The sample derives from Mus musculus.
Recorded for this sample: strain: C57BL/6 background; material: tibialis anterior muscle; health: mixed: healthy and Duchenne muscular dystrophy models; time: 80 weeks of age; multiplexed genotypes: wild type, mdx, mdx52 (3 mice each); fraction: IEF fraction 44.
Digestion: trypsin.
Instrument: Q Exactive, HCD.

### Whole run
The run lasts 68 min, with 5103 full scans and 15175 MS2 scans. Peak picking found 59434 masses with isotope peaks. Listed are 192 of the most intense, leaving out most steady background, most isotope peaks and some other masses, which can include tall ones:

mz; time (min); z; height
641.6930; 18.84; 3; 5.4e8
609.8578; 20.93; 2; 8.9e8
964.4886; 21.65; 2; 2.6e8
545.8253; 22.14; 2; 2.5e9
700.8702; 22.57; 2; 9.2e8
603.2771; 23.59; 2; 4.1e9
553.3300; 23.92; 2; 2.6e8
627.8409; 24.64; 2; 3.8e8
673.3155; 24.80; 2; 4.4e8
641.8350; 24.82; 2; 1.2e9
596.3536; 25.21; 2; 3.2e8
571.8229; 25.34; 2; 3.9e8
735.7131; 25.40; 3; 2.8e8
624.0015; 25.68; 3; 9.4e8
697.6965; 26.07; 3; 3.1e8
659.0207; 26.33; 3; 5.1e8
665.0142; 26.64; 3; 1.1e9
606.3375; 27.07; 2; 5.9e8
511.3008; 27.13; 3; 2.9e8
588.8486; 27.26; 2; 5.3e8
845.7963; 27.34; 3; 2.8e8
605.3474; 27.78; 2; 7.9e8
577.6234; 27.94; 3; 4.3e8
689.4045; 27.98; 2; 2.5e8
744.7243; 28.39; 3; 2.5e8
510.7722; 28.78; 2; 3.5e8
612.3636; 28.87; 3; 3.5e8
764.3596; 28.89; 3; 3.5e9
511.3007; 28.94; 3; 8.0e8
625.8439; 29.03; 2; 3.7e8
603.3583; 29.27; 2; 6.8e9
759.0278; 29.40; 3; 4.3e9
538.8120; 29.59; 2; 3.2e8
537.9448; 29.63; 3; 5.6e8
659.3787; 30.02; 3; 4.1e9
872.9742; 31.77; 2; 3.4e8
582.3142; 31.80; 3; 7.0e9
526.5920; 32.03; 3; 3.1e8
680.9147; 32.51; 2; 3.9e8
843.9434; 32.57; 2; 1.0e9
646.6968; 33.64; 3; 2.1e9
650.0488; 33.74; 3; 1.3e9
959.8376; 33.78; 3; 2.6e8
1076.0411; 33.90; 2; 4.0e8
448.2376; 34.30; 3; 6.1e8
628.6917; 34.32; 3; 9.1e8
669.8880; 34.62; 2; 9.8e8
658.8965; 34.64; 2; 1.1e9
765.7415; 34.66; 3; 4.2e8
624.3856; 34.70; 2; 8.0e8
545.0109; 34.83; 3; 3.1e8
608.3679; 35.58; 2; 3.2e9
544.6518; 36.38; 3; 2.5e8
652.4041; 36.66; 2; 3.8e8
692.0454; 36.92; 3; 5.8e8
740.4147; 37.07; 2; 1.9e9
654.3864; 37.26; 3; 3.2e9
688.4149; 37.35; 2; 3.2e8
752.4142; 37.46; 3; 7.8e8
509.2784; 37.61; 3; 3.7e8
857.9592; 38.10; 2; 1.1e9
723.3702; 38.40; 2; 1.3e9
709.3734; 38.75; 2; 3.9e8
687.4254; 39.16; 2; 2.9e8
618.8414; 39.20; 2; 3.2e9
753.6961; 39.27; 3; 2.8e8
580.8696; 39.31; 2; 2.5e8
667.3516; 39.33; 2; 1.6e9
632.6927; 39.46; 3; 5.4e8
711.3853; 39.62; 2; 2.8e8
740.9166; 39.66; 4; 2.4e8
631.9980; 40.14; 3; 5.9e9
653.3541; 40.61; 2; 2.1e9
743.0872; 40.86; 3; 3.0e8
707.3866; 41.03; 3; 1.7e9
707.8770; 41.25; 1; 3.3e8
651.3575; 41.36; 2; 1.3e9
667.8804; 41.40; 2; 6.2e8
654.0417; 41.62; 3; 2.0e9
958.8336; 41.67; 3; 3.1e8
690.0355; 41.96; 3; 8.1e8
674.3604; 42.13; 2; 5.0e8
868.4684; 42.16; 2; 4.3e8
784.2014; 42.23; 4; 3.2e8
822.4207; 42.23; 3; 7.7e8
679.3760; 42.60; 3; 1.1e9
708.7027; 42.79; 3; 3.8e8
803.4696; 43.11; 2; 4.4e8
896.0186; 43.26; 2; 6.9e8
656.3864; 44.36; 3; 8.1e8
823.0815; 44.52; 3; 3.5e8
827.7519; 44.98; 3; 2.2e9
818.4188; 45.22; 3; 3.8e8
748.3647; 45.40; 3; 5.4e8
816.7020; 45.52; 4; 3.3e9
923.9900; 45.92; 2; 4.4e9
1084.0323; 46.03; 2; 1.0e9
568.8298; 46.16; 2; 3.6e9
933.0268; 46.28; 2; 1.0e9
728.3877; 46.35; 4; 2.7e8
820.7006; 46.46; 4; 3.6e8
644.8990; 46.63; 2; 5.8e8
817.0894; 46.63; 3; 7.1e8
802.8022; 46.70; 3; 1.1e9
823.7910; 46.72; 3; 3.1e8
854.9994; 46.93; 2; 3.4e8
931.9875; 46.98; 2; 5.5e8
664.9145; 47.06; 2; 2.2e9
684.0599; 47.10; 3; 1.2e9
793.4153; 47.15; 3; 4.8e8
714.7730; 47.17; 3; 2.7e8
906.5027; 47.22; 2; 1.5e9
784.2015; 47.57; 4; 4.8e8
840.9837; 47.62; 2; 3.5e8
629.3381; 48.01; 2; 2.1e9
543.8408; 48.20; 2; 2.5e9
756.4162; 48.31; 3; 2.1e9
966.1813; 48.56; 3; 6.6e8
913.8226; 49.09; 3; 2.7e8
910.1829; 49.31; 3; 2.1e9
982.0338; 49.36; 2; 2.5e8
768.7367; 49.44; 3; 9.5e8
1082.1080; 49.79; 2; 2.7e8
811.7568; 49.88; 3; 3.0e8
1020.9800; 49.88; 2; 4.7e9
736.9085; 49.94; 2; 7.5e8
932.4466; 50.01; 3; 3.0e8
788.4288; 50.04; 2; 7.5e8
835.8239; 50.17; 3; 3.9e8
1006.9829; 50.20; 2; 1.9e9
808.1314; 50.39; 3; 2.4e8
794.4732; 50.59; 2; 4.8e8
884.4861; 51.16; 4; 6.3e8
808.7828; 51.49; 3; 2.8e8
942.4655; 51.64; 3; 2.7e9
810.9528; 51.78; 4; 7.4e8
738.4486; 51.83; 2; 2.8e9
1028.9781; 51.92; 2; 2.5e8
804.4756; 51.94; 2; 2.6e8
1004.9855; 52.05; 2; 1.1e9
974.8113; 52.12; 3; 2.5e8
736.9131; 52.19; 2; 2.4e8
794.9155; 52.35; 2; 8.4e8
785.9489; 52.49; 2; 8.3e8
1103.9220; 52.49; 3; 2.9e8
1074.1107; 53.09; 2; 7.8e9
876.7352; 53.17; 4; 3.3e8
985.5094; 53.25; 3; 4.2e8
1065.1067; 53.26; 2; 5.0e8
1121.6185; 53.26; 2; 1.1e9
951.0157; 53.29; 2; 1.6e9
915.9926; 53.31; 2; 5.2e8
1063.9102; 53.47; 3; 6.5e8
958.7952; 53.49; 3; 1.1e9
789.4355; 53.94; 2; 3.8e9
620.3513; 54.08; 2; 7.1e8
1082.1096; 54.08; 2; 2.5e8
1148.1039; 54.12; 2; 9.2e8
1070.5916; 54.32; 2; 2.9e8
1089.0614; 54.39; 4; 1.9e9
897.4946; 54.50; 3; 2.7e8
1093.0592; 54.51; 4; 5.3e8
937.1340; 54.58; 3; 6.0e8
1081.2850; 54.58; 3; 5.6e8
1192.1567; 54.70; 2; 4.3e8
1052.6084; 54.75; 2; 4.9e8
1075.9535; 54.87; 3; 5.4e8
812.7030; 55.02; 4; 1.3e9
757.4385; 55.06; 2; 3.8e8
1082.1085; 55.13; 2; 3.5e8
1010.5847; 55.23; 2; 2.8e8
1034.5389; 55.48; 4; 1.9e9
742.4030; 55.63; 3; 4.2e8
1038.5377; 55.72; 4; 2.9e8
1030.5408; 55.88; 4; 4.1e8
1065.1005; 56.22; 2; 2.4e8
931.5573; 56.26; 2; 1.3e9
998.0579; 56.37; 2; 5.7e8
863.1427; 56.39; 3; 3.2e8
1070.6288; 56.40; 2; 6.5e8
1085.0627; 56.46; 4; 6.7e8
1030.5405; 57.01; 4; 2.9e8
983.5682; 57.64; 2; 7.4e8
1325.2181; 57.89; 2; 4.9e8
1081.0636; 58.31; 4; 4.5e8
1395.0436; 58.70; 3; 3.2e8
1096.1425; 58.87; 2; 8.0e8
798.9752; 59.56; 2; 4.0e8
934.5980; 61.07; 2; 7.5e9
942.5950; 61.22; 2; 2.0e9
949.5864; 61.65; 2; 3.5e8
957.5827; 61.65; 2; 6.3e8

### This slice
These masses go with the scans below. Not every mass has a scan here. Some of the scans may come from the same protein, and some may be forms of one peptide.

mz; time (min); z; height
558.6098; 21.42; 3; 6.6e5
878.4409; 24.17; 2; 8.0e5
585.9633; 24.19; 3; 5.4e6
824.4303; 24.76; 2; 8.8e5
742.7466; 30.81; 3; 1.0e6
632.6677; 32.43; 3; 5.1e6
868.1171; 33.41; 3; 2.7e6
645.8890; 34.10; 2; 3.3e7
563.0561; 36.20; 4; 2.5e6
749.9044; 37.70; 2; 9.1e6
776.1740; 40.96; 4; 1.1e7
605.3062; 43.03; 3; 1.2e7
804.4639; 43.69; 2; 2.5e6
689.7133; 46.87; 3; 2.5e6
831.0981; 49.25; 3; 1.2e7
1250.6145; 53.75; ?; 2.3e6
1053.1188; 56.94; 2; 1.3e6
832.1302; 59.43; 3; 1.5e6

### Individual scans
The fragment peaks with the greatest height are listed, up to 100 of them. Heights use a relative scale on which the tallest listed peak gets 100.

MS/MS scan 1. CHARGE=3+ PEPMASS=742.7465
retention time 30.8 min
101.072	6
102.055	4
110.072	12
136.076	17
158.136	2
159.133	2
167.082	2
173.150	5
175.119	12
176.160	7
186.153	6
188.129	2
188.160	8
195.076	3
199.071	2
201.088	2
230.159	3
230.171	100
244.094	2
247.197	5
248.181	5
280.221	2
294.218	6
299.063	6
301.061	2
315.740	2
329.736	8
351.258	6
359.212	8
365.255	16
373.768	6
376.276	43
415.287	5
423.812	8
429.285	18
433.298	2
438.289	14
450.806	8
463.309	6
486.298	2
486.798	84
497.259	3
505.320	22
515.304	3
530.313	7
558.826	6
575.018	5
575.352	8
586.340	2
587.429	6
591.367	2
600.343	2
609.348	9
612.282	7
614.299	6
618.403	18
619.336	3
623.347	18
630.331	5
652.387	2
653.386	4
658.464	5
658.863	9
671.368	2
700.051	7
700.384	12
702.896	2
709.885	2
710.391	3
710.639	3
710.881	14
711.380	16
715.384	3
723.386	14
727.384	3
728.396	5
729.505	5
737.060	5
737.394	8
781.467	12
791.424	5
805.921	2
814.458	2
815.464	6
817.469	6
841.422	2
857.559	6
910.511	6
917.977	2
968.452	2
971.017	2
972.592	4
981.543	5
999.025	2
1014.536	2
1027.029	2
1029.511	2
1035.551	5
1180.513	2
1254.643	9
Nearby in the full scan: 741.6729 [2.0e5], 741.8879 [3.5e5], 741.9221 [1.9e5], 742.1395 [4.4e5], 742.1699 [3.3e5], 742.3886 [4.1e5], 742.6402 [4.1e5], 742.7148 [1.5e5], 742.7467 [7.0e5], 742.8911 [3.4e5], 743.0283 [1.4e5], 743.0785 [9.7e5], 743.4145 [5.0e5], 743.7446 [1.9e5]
Candidate sequences:
1. [+229.1629]-K[+229.1629]AAQN[+0.9840]SGEAEYIEK[+229.1629] [99%]
Identified fragments: 101.072 is immonium Q, 102.055 is immonium E, 136.076 is immonium Y, 201.088 is int EA, 230.171 is intact tag, 244.094 is int QN[+0.9840], 294.218 is b1 2+, 329.736 is b2 2+, 365.255 is b3 2+, 376.276 is y1, 429.285 is b4 2+, 486.798 is b5 2+, 505.320 is y2, 530.313 is b6 2+, 558.826 is b7 2+, 587.429 is b1, 618.403 is y3, 623.347 is b8 2+, 658.464 is b2, 658.863 is b9 2+, 723.386 is b10 2+, 729.505 is b3, 781.467 is y4, 857.559 is b4, 910.511 is y5, 972.592 is b5, 981.543 is y6, 1254.643 is y9

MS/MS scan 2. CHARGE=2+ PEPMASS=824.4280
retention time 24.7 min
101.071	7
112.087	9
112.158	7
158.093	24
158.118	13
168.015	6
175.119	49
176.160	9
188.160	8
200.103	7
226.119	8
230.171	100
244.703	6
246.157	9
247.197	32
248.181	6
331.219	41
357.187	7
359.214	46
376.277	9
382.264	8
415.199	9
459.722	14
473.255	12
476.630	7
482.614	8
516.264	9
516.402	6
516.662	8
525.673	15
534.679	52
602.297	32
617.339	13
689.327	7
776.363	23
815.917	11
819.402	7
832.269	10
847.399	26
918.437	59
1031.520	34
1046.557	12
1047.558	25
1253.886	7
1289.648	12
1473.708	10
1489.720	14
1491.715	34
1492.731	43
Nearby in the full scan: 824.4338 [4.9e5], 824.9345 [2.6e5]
Candidate sequences:
1. [+229.1629]-EGGESSAALATAQAR [99%]
Identified fragments: 101.071 is immonium Q, 112.087 is immonium R-NH3, 158.093 is y1-NH3, 175.119 is y1, 200.103 is int AQ, 230.171 is intact tag, 246.157 is y2, 331.219 is a1, 357.187 is y3-NH3, 359.214 is b1, 473.255 is b3, 602.297 is b4, 617.339 is y6, 689.327 is b5, 776.363 is b6, 815.917 is parent-NH3 2+, 819.402 is a7, 847.399 is b7, 918.437 is b8, 1031.520 is b9, 1046.557 is y11, 1289.648 is y14

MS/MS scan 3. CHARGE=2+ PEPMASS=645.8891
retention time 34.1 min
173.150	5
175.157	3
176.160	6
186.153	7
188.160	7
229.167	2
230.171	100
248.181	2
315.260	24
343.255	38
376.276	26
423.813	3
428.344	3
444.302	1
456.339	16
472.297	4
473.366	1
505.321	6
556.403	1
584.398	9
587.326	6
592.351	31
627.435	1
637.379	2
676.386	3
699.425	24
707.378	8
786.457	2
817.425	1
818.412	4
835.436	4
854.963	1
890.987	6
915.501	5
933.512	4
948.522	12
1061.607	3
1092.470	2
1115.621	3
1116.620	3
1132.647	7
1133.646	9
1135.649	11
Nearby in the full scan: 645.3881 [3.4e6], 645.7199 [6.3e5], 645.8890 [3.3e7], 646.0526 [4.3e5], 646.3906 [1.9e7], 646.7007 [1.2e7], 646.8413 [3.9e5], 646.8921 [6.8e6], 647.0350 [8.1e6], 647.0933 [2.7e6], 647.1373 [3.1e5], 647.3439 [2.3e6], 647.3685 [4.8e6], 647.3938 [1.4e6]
Candidate sequences: no confident match

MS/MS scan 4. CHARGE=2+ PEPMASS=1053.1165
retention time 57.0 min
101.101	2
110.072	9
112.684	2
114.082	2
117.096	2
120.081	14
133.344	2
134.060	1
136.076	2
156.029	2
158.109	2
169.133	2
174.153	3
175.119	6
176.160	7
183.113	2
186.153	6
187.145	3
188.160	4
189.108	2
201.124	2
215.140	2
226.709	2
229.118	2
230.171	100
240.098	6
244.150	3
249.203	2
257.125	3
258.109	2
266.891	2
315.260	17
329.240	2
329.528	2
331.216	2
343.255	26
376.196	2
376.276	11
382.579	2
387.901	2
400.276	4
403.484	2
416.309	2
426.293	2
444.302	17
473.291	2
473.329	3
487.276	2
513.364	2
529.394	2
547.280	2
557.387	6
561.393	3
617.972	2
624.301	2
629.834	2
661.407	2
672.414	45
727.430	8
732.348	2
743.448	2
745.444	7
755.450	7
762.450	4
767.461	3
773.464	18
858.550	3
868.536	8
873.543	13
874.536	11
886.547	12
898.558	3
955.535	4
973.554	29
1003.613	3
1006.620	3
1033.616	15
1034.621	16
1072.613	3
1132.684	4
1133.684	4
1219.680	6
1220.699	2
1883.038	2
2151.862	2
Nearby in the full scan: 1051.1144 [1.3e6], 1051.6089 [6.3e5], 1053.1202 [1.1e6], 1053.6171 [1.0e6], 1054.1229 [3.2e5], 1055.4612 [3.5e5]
Candidate sequences:
1. [+229.1629]-LTLDTIFVPNTGK[+100.0160]K[+229.1629] [90%]
Identified fragments: 120.081 is immonium F, 187.145 is int TL-CO, 201.124 is int LD-CO, 215.140 is int TL, 229.118 is int LD, 230.171 is intact tag, 315.260 is a1, 343.255 is b1, 376.276 is y1, 416.309 is a2, 426.293 is b2-H2O, 444.302 is b2, 529.394 is a3, 557.387 is b3, 661.407 is y3, 672.414 is b4, 755.450 is b5-H2O, 762.450 is y4, 773.464 is b5, 858.550 is a6, 868.536 is b6-H2O, 886.547 is b6, 955.535 is y6-H2O, 973.554 is y6, 1033.616 is b7, 1034.621 is b7 isotope, 1072.613 is y7, 1132.684 is b8, 1133.684 is b8 isotope, 1219.680 is y8

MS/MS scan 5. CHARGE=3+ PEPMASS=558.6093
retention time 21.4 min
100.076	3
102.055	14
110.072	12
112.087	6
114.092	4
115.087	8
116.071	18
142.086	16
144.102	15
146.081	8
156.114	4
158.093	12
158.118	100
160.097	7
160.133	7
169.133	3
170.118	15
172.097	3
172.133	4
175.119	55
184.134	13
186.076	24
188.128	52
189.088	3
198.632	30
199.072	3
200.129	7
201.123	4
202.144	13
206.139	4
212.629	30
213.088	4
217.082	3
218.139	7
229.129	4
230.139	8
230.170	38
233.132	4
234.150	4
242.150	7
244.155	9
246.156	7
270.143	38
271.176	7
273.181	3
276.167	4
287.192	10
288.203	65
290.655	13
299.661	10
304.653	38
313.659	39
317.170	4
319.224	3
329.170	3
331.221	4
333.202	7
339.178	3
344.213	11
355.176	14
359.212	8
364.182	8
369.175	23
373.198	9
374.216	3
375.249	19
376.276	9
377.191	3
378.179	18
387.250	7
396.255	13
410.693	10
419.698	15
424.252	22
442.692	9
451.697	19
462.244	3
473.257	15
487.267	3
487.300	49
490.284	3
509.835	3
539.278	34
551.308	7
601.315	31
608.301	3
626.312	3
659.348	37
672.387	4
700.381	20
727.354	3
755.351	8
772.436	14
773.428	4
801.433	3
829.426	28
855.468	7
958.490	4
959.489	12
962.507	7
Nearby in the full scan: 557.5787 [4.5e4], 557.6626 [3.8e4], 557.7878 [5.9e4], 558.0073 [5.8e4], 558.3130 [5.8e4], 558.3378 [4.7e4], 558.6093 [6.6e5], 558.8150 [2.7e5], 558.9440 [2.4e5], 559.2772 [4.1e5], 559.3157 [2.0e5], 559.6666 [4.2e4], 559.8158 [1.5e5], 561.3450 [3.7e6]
Candidate sequences:
1. [+229.1629]-GHDSEM[+15.9949]IGDLQAR [99%]
Identified fragments: 102.055 is immonium E, 110.072 is immonium H, 112.087 is immonium R-NH3, 158.093 is y1-NH3, 175.119 is y1, 212.629 is b2 2+, 229.129 is y2-NH3, 230.170 is intact tag, 244.155 is y4 2+, 246.156 is y2, 270.143 is b3 2+, 287.192 is b1, 304.653 is b4-H2O 2+, 313.659 is b4 2+, 369.175 is b5-H2O 2+, 374.216 is y3, 378.179 is b5 2+, 396.255 is a2, 424.252 is b2, 442.692 is b6-H2O 2+, 451.697 is b6 2+, 487.300 is y4, 539.278 is b3, 608.301 is b4-H2O, 626.312 is b4, 659.348 is y6, 727.354 is a5, 755.351 is b5, 772.436 is y7, 855.468 is y8-CH4SO

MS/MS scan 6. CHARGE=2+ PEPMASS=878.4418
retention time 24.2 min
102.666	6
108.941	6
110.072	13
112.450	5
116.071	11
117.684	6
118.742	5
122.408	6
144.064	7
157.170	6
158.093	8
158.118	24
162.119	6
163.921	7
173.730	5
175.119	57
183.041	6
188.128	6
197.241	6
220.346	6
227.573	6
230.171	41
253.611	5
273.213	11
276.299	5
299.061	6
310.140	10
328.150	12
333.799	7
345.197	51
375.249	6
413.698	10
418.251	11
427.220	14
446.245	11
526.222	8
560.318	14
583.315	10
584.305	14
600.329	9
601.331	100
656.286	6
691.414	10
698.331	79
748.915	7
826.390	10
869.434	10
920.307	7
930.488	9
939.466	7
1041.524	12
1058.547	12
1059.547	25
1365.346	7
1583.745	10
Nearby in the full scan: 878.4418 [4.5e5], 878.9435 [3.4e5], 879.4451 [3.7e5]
Candidate sequences:
1. [+229.1629]-DTHDQLSEPSE[+14.0157]VR [85%]
Identified fragments: 110.072 is immonium H, 158.093 is y1-NH3, 175.119 is y1, 230.171 is intact tag, 310.140 is int PSE[+14.0157]-H2O, 328.150 is int PSE[+14.0157], 345.197 is b1, 418.251 is a2, 427.220 is int LSEP, 446.245 is b2, 584.305 is y5-NH3, 601.331 is y5, 698.331 is b4, 826.390 is b5, 869.434 is parent-H2O 2+, 930.488 is y8, 939.466 is b6, 1041.524 is y9-NH3, 1058.547 is y9

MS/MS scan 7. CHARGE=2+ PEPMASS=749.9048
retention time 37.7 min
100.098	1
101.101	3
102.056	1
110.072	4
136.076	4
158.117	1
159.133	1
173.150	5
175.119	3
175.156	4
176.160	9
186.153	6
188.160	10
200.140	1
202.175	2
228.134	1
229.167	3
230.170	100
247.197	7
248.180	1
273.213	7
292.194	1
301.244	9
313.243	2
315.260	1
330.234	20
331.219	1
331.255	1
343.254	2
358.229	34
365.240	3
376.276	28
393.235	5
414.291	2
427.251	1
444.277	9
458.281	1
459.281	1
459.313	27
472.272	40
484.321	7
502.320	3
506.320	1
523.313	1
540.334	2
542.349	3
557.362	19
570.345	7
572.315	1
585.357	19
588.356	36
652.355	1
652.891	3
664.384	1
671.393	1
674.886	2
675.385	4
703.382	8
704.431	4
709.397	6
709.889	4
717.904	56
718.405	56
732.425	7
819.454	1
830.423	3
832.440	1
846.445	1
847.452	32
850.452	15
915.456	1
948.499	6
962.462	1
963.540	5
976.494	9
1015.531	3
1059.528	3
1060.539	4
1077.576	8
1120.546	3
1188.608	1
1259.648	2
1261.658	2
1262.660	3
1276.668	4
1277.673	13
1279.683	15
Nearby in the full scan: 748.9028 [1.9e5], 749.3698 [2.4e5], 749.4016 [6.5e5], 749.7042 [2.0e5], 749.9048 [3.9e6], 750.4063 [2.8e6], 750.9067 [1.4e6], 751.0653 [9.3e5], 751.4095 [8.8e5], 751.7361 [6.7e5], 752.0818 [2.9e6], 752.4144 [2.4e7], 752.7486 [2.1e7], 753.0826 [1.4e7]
Candidate sequences:
1. [+229.1629]-QNIFDEM[+15.9949]K[+229.1629] [99%]
Identified fragments: 102.056 is immonium E, 230.170 is intact tag, 330.234 is a1, 358.229 is b1, 376.276 is y1, 444.277 is a2, 459.313 is y2-CH4SO, 472.272 is b2, 523.313 is y2, 557.362 is a3, 585.357 is b3, 588.356 is y3-CH4SO, 652.355 is y3, 703.382 is y4-CH4SO, 704.431 is a4, 717.904 is parent-CH4SO 2+, 718.405 is parent-CH4SO 2+ isotope, 732.425 is b4, 819.454 is a5, 830.423 is b5-NH3, 847.452 is b5, 850.452 is y5-CH4SO, 948.499 is a6, 963.540 is y6-CH4SO, 976.494 is b6, 1059.528 is b7-CH4SO, 1060.539 is b7-CH4SO isotope, 1077.576 is y7-CH4SO

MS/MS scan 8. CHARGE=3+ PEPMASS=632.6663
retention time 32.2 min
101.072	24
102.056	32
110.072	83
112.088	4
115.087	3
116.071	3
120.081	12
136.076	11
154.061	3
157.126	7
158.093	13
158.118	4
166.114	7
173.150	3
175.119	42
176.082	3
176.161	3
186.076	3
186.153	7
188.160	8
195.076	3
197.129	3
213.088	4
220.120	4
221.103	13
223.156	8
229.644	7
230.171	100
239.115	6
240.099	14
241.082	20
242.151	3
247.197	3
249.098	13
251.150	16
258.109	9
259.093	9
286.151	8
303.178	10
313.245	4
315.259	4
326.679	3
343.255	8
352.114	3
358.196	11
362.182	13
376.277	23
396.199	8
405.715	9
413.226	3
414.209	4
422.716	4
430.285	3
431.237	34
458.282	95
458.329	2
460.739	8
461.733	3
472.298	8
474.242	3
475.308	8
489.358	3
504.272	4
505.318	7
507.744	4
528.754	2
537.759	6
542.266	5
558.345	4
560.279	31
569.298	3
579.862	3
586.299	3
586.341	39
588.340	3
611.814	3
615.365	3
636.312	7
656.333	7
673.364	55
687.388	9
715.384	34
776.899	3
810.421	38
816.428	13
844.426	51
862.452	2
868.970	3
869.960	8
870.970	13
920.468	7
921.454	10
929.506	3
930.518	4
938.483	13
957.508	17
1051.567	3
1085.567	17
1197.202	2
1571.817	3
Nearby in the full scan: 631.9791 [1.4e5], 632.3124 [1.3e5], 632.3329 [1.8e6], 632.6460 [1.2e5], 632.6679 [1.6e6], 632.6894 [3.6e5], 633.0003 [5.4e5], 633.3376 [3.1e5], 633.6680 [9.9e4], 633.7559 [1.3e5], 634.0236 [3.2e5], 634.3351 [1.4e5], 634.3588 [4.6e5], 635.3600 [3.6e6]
Candidate sequences:
1. [+229.1629]-K[+100.0160]QEELQHLEQQR isolated at M+1 [90%]
Identified fragments: 101.072 is immonium Q, 102.056 is immonium E, 110.072 is immonium H, 112.088 is immonium R-NH3, 158.093 is y1-NH3, 175.119 is y1, 223.156 is int HL-CO, 229.644 is b1 2+, 230.171 is intact tag, 240.099 is int QE-H2O, 241.082 is int EE-H2O, 242.151 is int LQ, 251.150 is int HL, 258.109 is int QE, 259.093 is int EE, 286.151 is y2-NH3, 303.178 is y2, 358.196 is b3 2+, 405.715 is y6 2+, 413.226 is y3-H2O, 414.209 is y3-NH3, 422.716 is b4 2+, 430.285 is a1, 431.237 is y3, 458.282 is b1, 460.739 is y7-H2O 2+, 542.266 is y4-H2O, 558.345 is a2, 560.279 is y4, 586.341 is b2, 611.814 is b7 2+, 656.333 is y5-NH3, 673.364 is y5, 687.388 is a3, 715.384 is b3, 810.421 is y6, 816.428 is a4, 844.426 is b4, 920.468 is y7-H2O, 921.454 is y7-NH3, 938.483 is y7, 957.508 is b5, 1051.567 is y8, 1085.567 is b6

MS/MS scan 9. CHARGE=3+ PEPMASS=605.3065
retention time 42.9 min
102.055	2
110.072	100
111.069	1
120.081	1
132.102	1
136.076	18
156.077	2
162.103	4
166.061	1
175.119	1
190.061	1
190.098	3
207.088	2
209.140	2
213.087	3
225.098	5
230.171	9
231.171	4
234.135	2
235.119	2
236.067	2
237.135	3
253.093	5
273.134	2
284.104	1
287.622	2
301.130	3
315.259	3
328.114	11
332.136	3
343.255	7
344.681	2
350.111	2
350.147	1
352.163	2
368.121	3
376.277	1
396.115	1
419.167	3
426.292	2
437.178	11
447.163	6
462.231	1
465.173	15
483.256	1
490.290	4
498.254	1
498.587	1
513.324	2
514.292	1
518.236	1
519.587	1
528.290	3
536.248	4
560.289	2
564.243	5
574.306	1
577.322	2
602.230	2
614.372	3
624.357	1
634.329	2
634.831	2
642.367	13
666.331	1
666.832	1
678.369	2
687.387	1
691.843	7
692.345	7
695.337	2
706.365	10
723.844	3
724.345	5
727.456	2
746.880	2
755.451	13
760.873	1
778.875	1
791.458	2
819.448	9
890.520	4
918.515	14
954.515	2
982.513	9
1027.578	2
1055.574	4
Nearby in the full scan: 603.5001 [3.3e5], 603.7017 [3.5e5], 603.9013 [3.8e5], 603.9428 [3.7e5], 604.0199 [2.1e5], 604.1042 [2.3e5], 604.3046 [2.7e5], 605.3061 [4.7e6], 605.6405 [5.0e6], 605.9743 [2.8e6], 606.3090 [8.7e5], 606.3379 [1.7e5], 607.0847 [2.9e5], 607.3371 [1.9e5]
Candidate sequences:
1. [+229.1629]-LM[+15.9949]SELYHPDDHVL [99%]
Identified fragments: 102.055 is immonium E, 110.072 is immonium H, 132.102 is y1, 136.076 is immonium Y, 209.140 is int HV-CO, 213.087 is int PD, 225.098 is int DH-CO, 230.171 is intact tag, 231.171 is y2, 235.119 is int HP, 237.135 is int HV, 253.093 is int DH, 273.134 is int YH-CO, 301.130 is int YH, 315.259 is a1, 328.114 is int PDD, 343.255 is b1, 350.147 is int HPD, 352.163 is int DHV, 368.121 is int DDH, 426.292 is b2-CH4SO, 465.173 is int HPDD, 483.256 is y4, 490.290 is b2, 513.324 is b3-CH4SO, 560.289 is b7 2+, 564.243 is int PDDHV, 577.322 is b3, 642.367 is b4-CH4SO, 666.331 is b9 2+, 666.832 is b9 2+ isotope, 678.369 is a4, 695.337 is y6, 706.365 is b4, 723.844 is b10 2+, 724.345 is b10 2+ isotope, 755.451 is b5-CH4SO, 791.458 is a5, 819.448 is b5, 918.515 is b6-CH4SO, 954.515 is a6, 982.513 is b6, 1055.574 is b7-CH4SO

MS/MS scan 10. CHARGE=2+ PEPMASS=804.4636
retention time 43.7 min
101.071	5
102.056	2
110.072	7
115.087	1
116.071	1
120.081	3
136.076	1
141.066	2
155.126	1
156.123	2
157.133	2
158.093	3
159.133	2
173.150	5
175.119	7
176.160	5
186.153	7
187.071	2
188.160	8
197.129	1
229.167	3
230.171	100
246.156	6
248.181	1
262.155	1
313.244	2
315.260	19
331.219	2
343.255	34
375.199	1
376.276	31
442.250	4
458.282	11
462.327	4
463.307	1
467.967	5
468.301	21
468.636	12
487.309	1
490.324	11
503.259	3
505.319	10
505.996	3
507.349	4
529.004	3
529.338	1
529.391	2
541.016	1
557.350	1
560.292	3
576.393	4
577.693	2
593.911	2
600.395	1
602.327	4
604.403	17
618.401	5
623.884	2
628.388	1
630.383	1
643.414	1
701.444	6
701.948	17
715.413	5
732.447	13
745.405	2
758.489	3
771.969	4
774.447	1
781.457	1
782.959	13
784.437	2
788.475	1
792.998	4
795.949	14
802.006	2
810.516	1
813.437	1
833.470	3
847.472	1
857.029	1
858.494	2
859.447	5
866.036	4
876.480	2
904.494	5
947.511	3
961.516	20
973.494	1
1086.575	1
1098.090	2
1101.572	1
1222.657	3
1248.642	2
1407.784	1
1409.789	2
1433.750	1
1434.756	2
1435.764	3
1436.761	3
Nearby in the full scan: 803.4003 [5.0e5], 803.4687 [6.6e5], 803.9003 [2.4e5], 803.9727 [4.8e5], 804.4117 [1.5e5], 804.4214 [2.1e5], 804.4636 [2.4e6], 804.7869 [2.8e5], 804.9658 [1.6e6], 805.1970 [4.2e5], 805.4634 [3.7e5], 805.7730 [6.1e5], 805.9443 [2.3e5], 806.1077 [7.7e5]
Candidate sequences:
1. [+229.1629]-LFRGGDNLEK[+229.1629] isolated at M+1 [65%]
2. [+229.1629]-LFRGGDN[+0.9840]LEK[+229.1629] [25%]
The 1 Da shift has two readings: isotope or deamidation.
Identified fragments, taking the likeliest candidate: 102.056 is immonium E, 120.081 is immonium F, 230.171 is intact tag, 315.260 is a1, 343.255 is b1, 376.276 is y1, 462.327 is a2, 487.309 is y2-H2O, 490.324 is b2, 505.319 is y2, 600.395 is y3-H2O, 618.401 is y3, 715.413 is y4-NH3, 732.447 is y4, 847.472 is y5, 904.494 is y6, 961.516 is y7

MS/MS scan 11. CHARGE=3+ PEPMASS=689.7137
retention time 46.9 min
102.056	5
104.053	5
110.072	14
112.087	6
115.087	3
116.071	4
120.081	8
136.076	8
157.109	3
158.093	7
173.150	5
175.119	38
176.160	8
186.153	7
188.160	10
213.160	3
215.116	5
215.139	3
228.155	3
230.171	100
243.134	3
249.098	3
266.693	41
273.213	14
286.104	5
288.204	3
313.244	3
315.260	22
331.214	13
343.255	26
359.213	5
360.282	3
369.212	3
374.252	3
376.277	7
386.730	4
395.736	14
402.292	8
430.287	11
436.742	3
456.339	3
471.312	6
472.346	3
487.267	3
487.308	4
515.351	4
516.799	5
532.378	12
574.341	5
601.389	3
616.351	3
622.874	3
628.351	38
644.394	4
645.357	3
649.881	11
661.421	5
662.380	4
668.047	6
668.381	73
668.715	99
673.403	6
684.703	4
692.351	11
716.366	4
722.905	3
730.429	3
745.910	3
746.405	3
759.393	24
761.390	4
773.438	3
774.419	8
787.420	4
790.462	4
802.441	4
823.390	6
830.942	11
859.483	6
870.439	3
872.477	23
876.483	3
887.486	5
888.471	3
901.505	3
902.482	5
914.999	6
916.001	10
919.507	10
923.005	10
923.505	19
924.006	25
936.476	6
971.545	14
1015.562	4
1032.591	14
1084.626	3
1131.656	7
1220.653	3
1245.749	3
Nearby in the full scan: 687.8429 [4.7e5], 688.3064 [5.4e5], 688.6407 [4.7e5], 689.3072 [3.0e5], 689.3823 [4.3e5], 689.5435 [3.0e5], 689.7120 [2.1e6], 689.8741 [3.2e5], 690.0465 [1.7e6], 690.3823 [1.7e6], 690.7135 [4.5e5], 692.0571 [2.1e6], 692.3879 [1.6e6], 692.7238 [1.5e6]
Candidate sequences:
1. [+229.1629]-LSM[+15.9949]DMLVLEEEK[+229.1629]R [98%]
Identified fragments: 102.056 is immonium E, 104.053 is immonium M, 112.087 is immonium R-NH3, 157.109 is y1-H2O, 158.093 is y1-NH3, 175.119 is y1, 230.171 is intact tag, 266.693 is y2 2+, 315.260 is a1, 331.214 is y3 2+, 343.255 is b1, 386.730 is y4-H2O 2+, 395.736 is y4 2+, 402.292 is a2, 430.287 is b2, 515.351 is y2-NH3, 516.799 is y6 2+, 532.378 is y2, 616.351 is int EEK[+229.1629], 622.874 is y8 2+, 628.351 is b4-CH4SO, 644.394 is y3-NH3, 661.421 is y3, 668.381 is parent-CH4SO 3+, 668.715 is parent-CH4SO 3+ isotope, 692.351 is b4, 745.910 is y10 2+, 746.405 is y10 2+ isotope, 759.393 is b5-CH4SO, 773.438 is y4-NH3, 790.462 is y4, 823.390 is b5, 872.477 is b6-CH4SO, 902.482 is y5-NH3, 919.507 is y5, 936.476 is b6, 971.545 is b7-CH4SO, 1015.562 is y6-NH3, 1032.591 is y6, 1084.626 is b8-CH4SO, 1131.656 is y7

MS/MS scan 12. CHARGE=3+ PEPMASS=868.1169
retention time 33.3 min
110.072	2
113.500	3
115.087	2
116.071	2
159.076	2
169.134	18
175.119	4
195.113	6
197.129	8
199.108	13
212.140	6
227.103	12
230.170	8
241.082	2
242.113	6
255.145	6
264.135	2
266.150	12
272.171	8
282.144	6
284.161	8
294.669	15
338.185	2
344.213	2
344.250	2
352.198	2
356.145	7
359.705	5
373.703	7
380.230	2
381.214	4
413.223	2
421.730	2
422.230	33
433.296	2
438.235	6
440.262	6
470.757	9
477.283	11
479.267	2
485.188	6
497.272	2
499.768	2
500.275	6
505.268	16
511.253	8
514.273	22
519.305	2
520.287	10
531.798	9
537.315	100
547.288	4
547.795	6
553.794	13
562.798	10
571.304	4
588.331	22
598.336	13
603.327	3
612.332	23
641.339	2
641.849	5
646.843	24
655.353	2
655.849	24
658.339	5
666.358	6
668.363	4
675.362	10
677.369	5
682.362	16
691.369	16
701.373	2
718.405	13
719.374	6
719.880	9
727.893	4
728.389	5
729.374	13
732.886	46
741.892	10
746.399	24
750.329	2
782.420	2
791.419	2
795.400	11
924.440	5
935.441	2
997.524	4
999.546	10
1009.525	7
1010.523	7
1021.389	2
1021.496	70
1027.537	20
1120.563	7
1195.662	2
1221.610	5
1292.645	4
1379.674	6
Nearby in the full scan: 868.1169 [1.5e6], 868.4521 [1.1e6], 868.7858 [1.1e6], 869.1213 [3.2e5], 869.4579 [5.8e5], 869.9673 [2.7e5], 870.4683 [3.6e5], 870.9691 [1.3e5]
Candidate sequences:
1. [+229.1629]-RSDSAPPSPVSATVPEEEPPAPR [99%]
Identified fragments: 159.076 is int SA, 169.134 is int PV-CO, 175.119 is y1, 195.113 is int PP, 197.129 is int PV, 199.108 is int PE-CO, 227.103 is int PE, 230.170 is intact tag, 255.145 is y2-NH3, 264.135 is int PPS-H2O, 266.150 is int APP, 272.171 is y2, 282.144 is int PPS, 284.161 is int SPV, 294.669 is b3 2+, 338.185 is b4 2+, 356.145 is int PEE, 373.703 is b5 2+, 381.214 is int PSPV, 413.223 is b6-H2O 2+, 422.230 is b6 2+, 440.262 is y4, 470.757 is b7 2+, 485.188 is int PEEE, 505.268 is b8-H2O 2+, 511.253 is y9 2+, 514.273 is b8 2+, 520.287 is y5-NH3, 537.315 is y5, 553.794 is b9-H2O 2+, 562.798 is b9 2+, 571.304 is b3-NH3, 588.331 is b3, 603.327 is b10-H2O 2+, 612.332 is b10 2+, 646.843 is b11-H2O 2+, 655.849 is b11 2+, 658.339 is b4-NH3, 666.358 is y6, 675.362 is b4, 682.362 is b12-H2O 2+, 691.369 is b12 2+, 718.405 is a5, 728.389 is b5-H2O, 729.374 is b5-NH3, 732.886 is b13-H2O 2+, 741.892 is b13 2+, 746.399 is b5, 782.420 is b14-H2O 2+, 791.419 is b14 2+, 795.400 is y7, 924.440 is y8, 999.546 is a8, 1009.525 is b8-H2O, 1010.523 is b8-H2O isotope, 1021.496 is y9, 1027.537 is b8, 1120.563 is y10, 1221.610 is y11, 1292.645 is y12, 1379.674 is y13

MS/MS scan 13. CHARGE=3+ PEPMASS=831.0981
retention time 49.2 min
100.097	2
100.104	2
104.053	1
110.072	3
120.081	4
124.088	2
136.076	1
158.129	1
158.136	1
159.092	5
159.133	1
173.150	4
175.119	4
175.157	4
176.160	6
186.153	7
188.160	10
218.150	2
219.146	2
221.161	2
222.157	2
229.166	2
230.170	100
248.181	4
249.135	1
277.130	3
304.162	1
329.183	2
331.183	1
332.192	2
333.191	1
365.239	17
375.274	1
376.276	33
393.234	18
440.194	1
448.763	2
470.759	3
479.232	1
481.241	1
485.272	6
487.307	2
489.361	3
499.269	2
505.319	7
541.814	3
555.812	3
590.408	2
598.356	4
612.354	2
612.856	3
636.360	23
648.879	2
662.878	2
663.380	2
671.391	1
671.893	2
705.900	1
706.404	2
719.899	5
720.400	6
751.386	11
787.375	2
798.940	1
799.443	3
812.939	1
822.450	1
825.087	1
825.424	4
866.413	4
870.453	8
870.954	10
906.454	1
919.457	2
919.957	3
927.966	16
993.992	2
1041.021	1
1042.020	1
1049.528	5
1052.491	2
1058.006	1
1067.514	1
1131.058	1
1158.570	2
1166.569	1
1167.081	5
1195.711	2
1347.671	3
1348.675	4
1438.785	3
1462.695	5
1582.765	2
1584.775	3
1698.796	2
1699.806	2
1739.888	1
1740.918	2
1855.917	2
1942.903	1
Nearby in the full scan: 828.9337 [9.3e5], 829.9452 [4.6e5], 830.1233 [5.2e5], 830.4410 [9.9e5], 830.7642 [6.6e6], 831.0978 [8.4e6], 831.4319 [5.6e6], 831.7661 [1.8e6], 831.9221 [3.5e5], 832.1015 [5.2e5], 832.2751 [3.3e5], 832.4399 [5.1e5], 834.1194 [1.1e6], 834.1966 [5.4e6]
Candidate sequences: no confident match

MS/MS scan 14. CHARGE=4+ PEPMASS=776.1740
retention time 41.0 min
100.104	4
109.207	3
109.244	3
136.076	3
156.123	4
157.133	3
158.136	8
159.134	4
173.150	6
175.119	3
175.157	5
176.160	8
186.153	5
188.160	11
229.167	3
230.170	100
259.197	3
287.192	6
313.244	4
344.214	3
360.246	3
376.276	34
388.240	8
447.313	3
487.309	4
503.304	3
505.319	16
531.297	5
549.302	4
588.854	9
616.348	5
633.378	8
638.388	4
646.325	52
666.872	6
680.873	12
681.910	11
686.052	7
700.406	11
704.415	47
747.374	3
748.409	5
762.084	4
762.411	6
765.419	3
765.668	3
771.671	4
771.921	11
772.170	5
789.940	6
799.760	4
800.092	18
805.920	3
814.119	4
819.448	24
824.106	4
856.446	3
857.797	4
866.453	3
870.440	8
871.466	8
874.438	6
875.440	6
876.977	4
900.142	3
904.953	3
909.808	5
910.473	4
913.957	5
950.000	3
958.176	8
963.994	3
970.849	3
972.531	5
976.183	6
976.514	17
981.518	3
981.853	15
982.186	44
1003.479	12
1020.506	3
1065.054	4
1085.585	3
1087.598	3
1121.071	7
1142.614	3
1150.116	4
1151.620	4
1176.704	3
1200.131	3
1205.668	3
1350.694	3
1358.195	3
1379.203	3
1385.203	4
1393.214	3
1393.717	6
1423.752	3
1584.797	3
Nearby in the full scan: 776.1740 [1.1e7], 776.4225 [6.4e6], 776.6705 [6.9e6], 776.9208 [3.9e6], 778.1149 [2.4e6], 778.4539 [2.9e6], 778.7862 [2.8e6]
Candidate sequences:
1. [+229.1629]-GTE[+14.0157]DEVEK[+229.1629]YSESVK[+229.1629]DAQEK[+229.1629] [90%]
Identified fragments: 136.076 is immonium Y, 230.170 is intact tag, 259.197 is a1, 287.192 is b1, 360.246 is a2, 376.276 is y1, 388.240 is b2, 487.309 is y2-H2O, 503.304 is a3, 505.319 is y2, 531.297 is b3, 588.854 is y6 2+, 616.348 is y3-NH3, 633.378 is y3, 638.388 is y7 2+, 646.325 is b4, 680.873 is b8 2+, 681.910 is y8 2+, 700.406 is y12 3+, 704.415 is y4, 762.411 is b9 2+, 771.671 is parent-H2O 4+, 771.921 is parent-NH3 4+, 772.170 is parent-NH3 4+ isotope, 789.940 is y10 2+, 800.092 is b15 3+, 805.920 is b10 2+, 819.448 is y5, 857.797 is y16 3+, 866.453 is b17 3+, 870.440 is b11 2+, 871.466 is y11 2+, 874.438 is b6, 875.440 is b6 isotope, 904.953 is b12-H2O 2+, 913.957 is b12 2+, 1003.479 is b7, 1176.704 is y6

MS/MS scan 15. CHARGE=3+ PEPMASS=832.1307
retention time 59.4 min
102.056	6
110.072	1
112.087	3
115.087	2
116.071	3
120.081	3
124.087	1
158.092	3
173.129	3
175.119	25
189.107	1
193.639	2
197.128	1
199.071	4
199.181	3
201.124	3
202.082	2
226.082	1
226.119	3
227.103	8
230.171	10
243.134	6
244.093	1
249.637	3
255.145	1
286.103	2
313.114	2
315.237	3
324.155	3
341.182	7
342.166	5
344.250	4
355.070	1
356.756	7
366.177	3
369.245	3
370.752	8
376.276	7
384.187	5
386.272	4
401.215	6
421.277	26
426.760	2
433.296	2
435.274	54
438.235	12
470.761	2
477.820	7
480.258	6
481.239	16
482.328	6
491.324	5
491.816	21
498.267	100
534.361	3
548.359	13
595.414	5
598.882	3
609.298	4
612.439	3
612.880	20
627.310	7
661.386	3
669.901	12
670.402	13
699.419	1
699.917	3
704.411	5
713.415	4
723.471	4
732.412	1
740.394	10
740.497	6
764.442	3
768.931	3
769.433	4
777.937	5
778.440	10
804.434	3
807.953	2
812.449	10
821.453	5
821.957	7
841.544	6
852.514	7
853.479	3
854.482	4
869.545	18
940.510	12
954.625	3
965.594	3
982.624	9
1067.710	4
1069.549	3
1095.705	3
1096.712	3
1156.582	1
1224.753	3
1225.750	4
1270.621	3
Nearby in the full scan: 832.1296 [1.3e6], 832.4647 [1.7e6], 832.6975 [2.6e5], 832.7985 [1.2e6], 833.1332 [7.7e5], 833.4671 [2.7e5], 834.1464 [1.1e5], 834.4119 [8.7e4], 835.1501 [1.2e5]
Candidate sequences:
1. [+229.1629]-RLLQEILENSESLLEPPER [99%]
Identified fragments: 102.056 is immonium E, 112.087 is immonium R-NH3, 158.092 is y1-NH3, 173.129 is int SL-CO, 175.119 is y1, 193.639 is b1 2+, 201.124 is int SL, 202.082 is int NS, 226.082 is int EN-H2O, 227.103 is int EP, 230.171 is intact tag, 243.134 is int EI, 244.093 is int EN, 249.637 is y4 2+, 324.155 is int EPP, 370.752 is b4 2+, 384.187 is y3-NH3, 386.272 is b1, 401.215 is y3, 426.760 is b5-NH3 2+, 435.274 is b5 2+, 470.761 is y8 2+, 480.258 is y4-H2O, 481.239 is y4-NH3, 482.328 is b2-NH3, 491.816 is b6 2+, 498.267 is y4, 548.359 is b7 2+, 595.414 is b3-NH3, 609.298 is y5-H2O, 612.439 is b3, 612.880 is b8 2+, 627.310 is y5, 661.386 is b9-NH3 2+, 669.901 is b9 2+, 670.402 is b9 2+ isotope, 704.411 is b10-H2O 2+, 713.415 is b10 2+, 723.471 is b4-NH3, 740.394 is y6, 740.497 is b4, 768.931 is b11-H2O 2+, 769.433 is b11-H2O 2+ isotope, 777.937 is b11 2+, 778.440 is b11 2+ isotope, 812.449 is b12-H2O 2+, 821.453 is b12 2+, 821.957 is b12 2+ isotope, 841.544 is a5, 852.514 is b5-NH3, 853.479 is y7, 869.545 is b5, 940.510 is y8, 954.625 is a6, 965.594 is b6-NH3, 982.624 is b6, 1067.710 is a7, 1069.549 is y9, 1095.705 is b7, 1096.712 is b7 isotope, 1156.582 is y10, 1224.753 is b8, 1225.750 is b8 isotope, 1270.621 is y11

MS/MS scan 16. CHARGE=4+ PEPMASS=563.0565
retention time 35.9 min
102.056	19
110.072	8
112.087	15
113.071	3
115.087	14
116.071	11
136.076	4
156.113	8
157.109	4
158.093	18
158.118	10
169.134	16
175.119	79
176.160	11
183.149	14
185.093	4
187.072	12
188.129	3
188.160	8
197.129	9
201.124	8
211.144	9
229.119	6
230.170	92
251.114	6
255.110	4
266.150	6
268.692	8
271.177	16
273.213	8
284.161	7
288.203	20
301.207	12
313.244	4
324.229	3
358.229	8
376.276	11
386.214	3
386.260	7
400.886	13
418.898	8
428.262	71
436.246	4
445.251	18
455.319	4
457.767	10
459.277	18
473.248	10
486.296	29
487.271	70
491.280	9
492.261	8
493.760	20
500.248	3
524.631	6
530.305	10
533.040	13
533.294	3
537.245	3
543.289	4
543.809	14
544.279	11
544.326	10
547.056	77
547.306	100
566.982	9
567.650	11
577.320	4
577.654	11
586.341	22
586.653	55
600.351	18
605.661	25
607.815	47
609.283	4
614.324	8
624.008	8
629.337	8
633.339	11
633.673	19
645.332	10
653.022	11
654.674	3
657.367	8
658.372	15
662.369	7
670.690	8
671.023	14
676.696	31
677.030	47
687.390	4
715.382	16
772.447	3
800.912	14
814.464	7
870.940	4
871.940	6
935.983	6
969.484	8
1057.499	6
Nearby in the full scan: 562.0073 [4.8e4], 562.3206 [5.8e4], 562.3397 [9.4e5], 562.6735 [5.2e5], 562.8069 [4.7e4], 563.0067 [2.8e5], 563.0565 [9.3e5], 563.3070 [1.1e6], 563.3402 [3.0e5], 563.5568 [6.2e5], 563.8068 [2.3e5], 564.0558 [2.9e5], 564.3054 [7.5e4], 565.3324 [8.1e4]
Candidate sequences:
1. [+229.1629]-AGEVERDLDK[+229.1629]ADGM[+15.9949]IR [99%]
Identified fragments: 102.056 is immonium E, 112.087 is immonium R-NH3, 157.109 is y1-H2O, 158.093 is y1-NH3, 175.119 is y1, 230.170 is intact tag, 271.177 is y2-NH3, 273.213 is a1, 288.203 is y2, 301.207 is b1, 358.229 is b2, 428.262 is y4-CH4SO, 436.246 is b6 2+, 459.277 is a3, 487.271 is b3, 492.261 is y4, 493.760 is b7 2+, 500.248 is int VERD, 524.631 is b10 3+, 543.289 is y5-CH4SO, 547.056 is parent-CH4SO 4+, 547.306 is parent-CH4SO 4+ isotope, 586.341 is b4, 586.653 is b12 3+, 605.661 is b13 3+, 607.815 is b9 2+, 614.324 is y6-CH4SO, 654.674 is b14 3+, 687.390 is a5, 715.382 is b5, 969.484 is b7-NH3

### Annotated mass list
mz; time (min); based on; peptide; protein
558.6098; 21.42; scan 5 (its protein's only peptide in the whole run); [+229.1629]-GHDSEM[+15.9949]IGDLQAR; Rock1 (rests on one peptide)
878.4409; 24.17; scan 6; [+229.1629]-DTHDQLSEPSE[+14.0157]VR; Plec
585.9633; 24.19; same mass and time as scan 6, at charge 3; [+229.1629]-DTHDQLSEPSE[+14.0157]VR; Plec
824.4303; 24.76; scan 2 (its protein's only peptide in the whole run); [+229.1629]-EGGESSAALATAQAR; Ttc32 (rests on one peptide)
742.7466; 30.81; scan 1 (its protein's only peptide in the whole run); [+229.1629]-K[+229.1629]AAQN[+0.9840]SGEAEYIEK[+229.1629]; Lamb1 (rests on one peptide)
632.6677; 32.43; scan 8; [+229.1629]-K[+100.0160]QEELQHLEQQR isolated at M+1; Plec
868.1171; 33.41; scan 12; [+229.1629]-RSDSAPPSPVSATVPEEEPPAPR; Jph2
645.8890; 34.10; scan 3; unlabelled; -
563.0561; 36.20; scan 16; [+229.1629]-AGEVERDLDK[+229.1629]ADGM[+15.9949]IR; Plec
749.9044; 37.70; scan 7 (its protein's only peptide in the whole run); [+229.1629]-QNIFDEM[+15.9949]K[+229.1629]; Usp47 (rests on one peptide)
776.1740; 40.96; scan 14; [+229.1629]-GTE[+14.0157]DEVEK[+229.1629]YSESVK[+229.1629]DAQEK[+229.1629]; Tpm2
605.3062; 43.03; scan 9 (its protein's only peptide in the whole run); [+229.1629]-LM[+15.9949]SELYHPDDHVL; Eif2b2 (rests on one peptide)
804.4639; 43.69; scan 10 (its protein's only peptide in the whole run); [+229.1629]-LFRGGDNLEK[+229.1629] isolated at M+1 (uncertain); Uncharacterized protein C4orf54 homolog (E0CYV9) (rests on one peptide)
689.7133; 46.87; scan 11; [+229.1629]-LSM[+15.9949]DMLVLEEEK[+229.1629]R; Ankrd2
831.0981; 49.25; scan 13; unlabelled; -
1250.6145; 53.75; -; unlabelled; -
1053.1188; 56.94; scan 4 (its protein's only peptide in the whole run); [+229.1629]-LTLDTIFVPNTGK[+100.0160]K[+229.1629]; Vdac3 (rests on one peptide)
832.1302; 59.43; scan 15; [+229.1629]-RLLQEILENSESLLEPPER; Jph2

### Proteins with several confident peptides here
- Scans 6, 8 and 16: 3 peptides of Plectin (Plec, Q9QXS1). These scans cover residues 583-598, 2714-2725 and 3976-3988 of its 4691 residues.
- Scans 12 and 15: 2 peptides of Junctophilin-2 (Jph2, Q9ET78). These scans cover residues 431-449 and 590-612 of its 696 residues.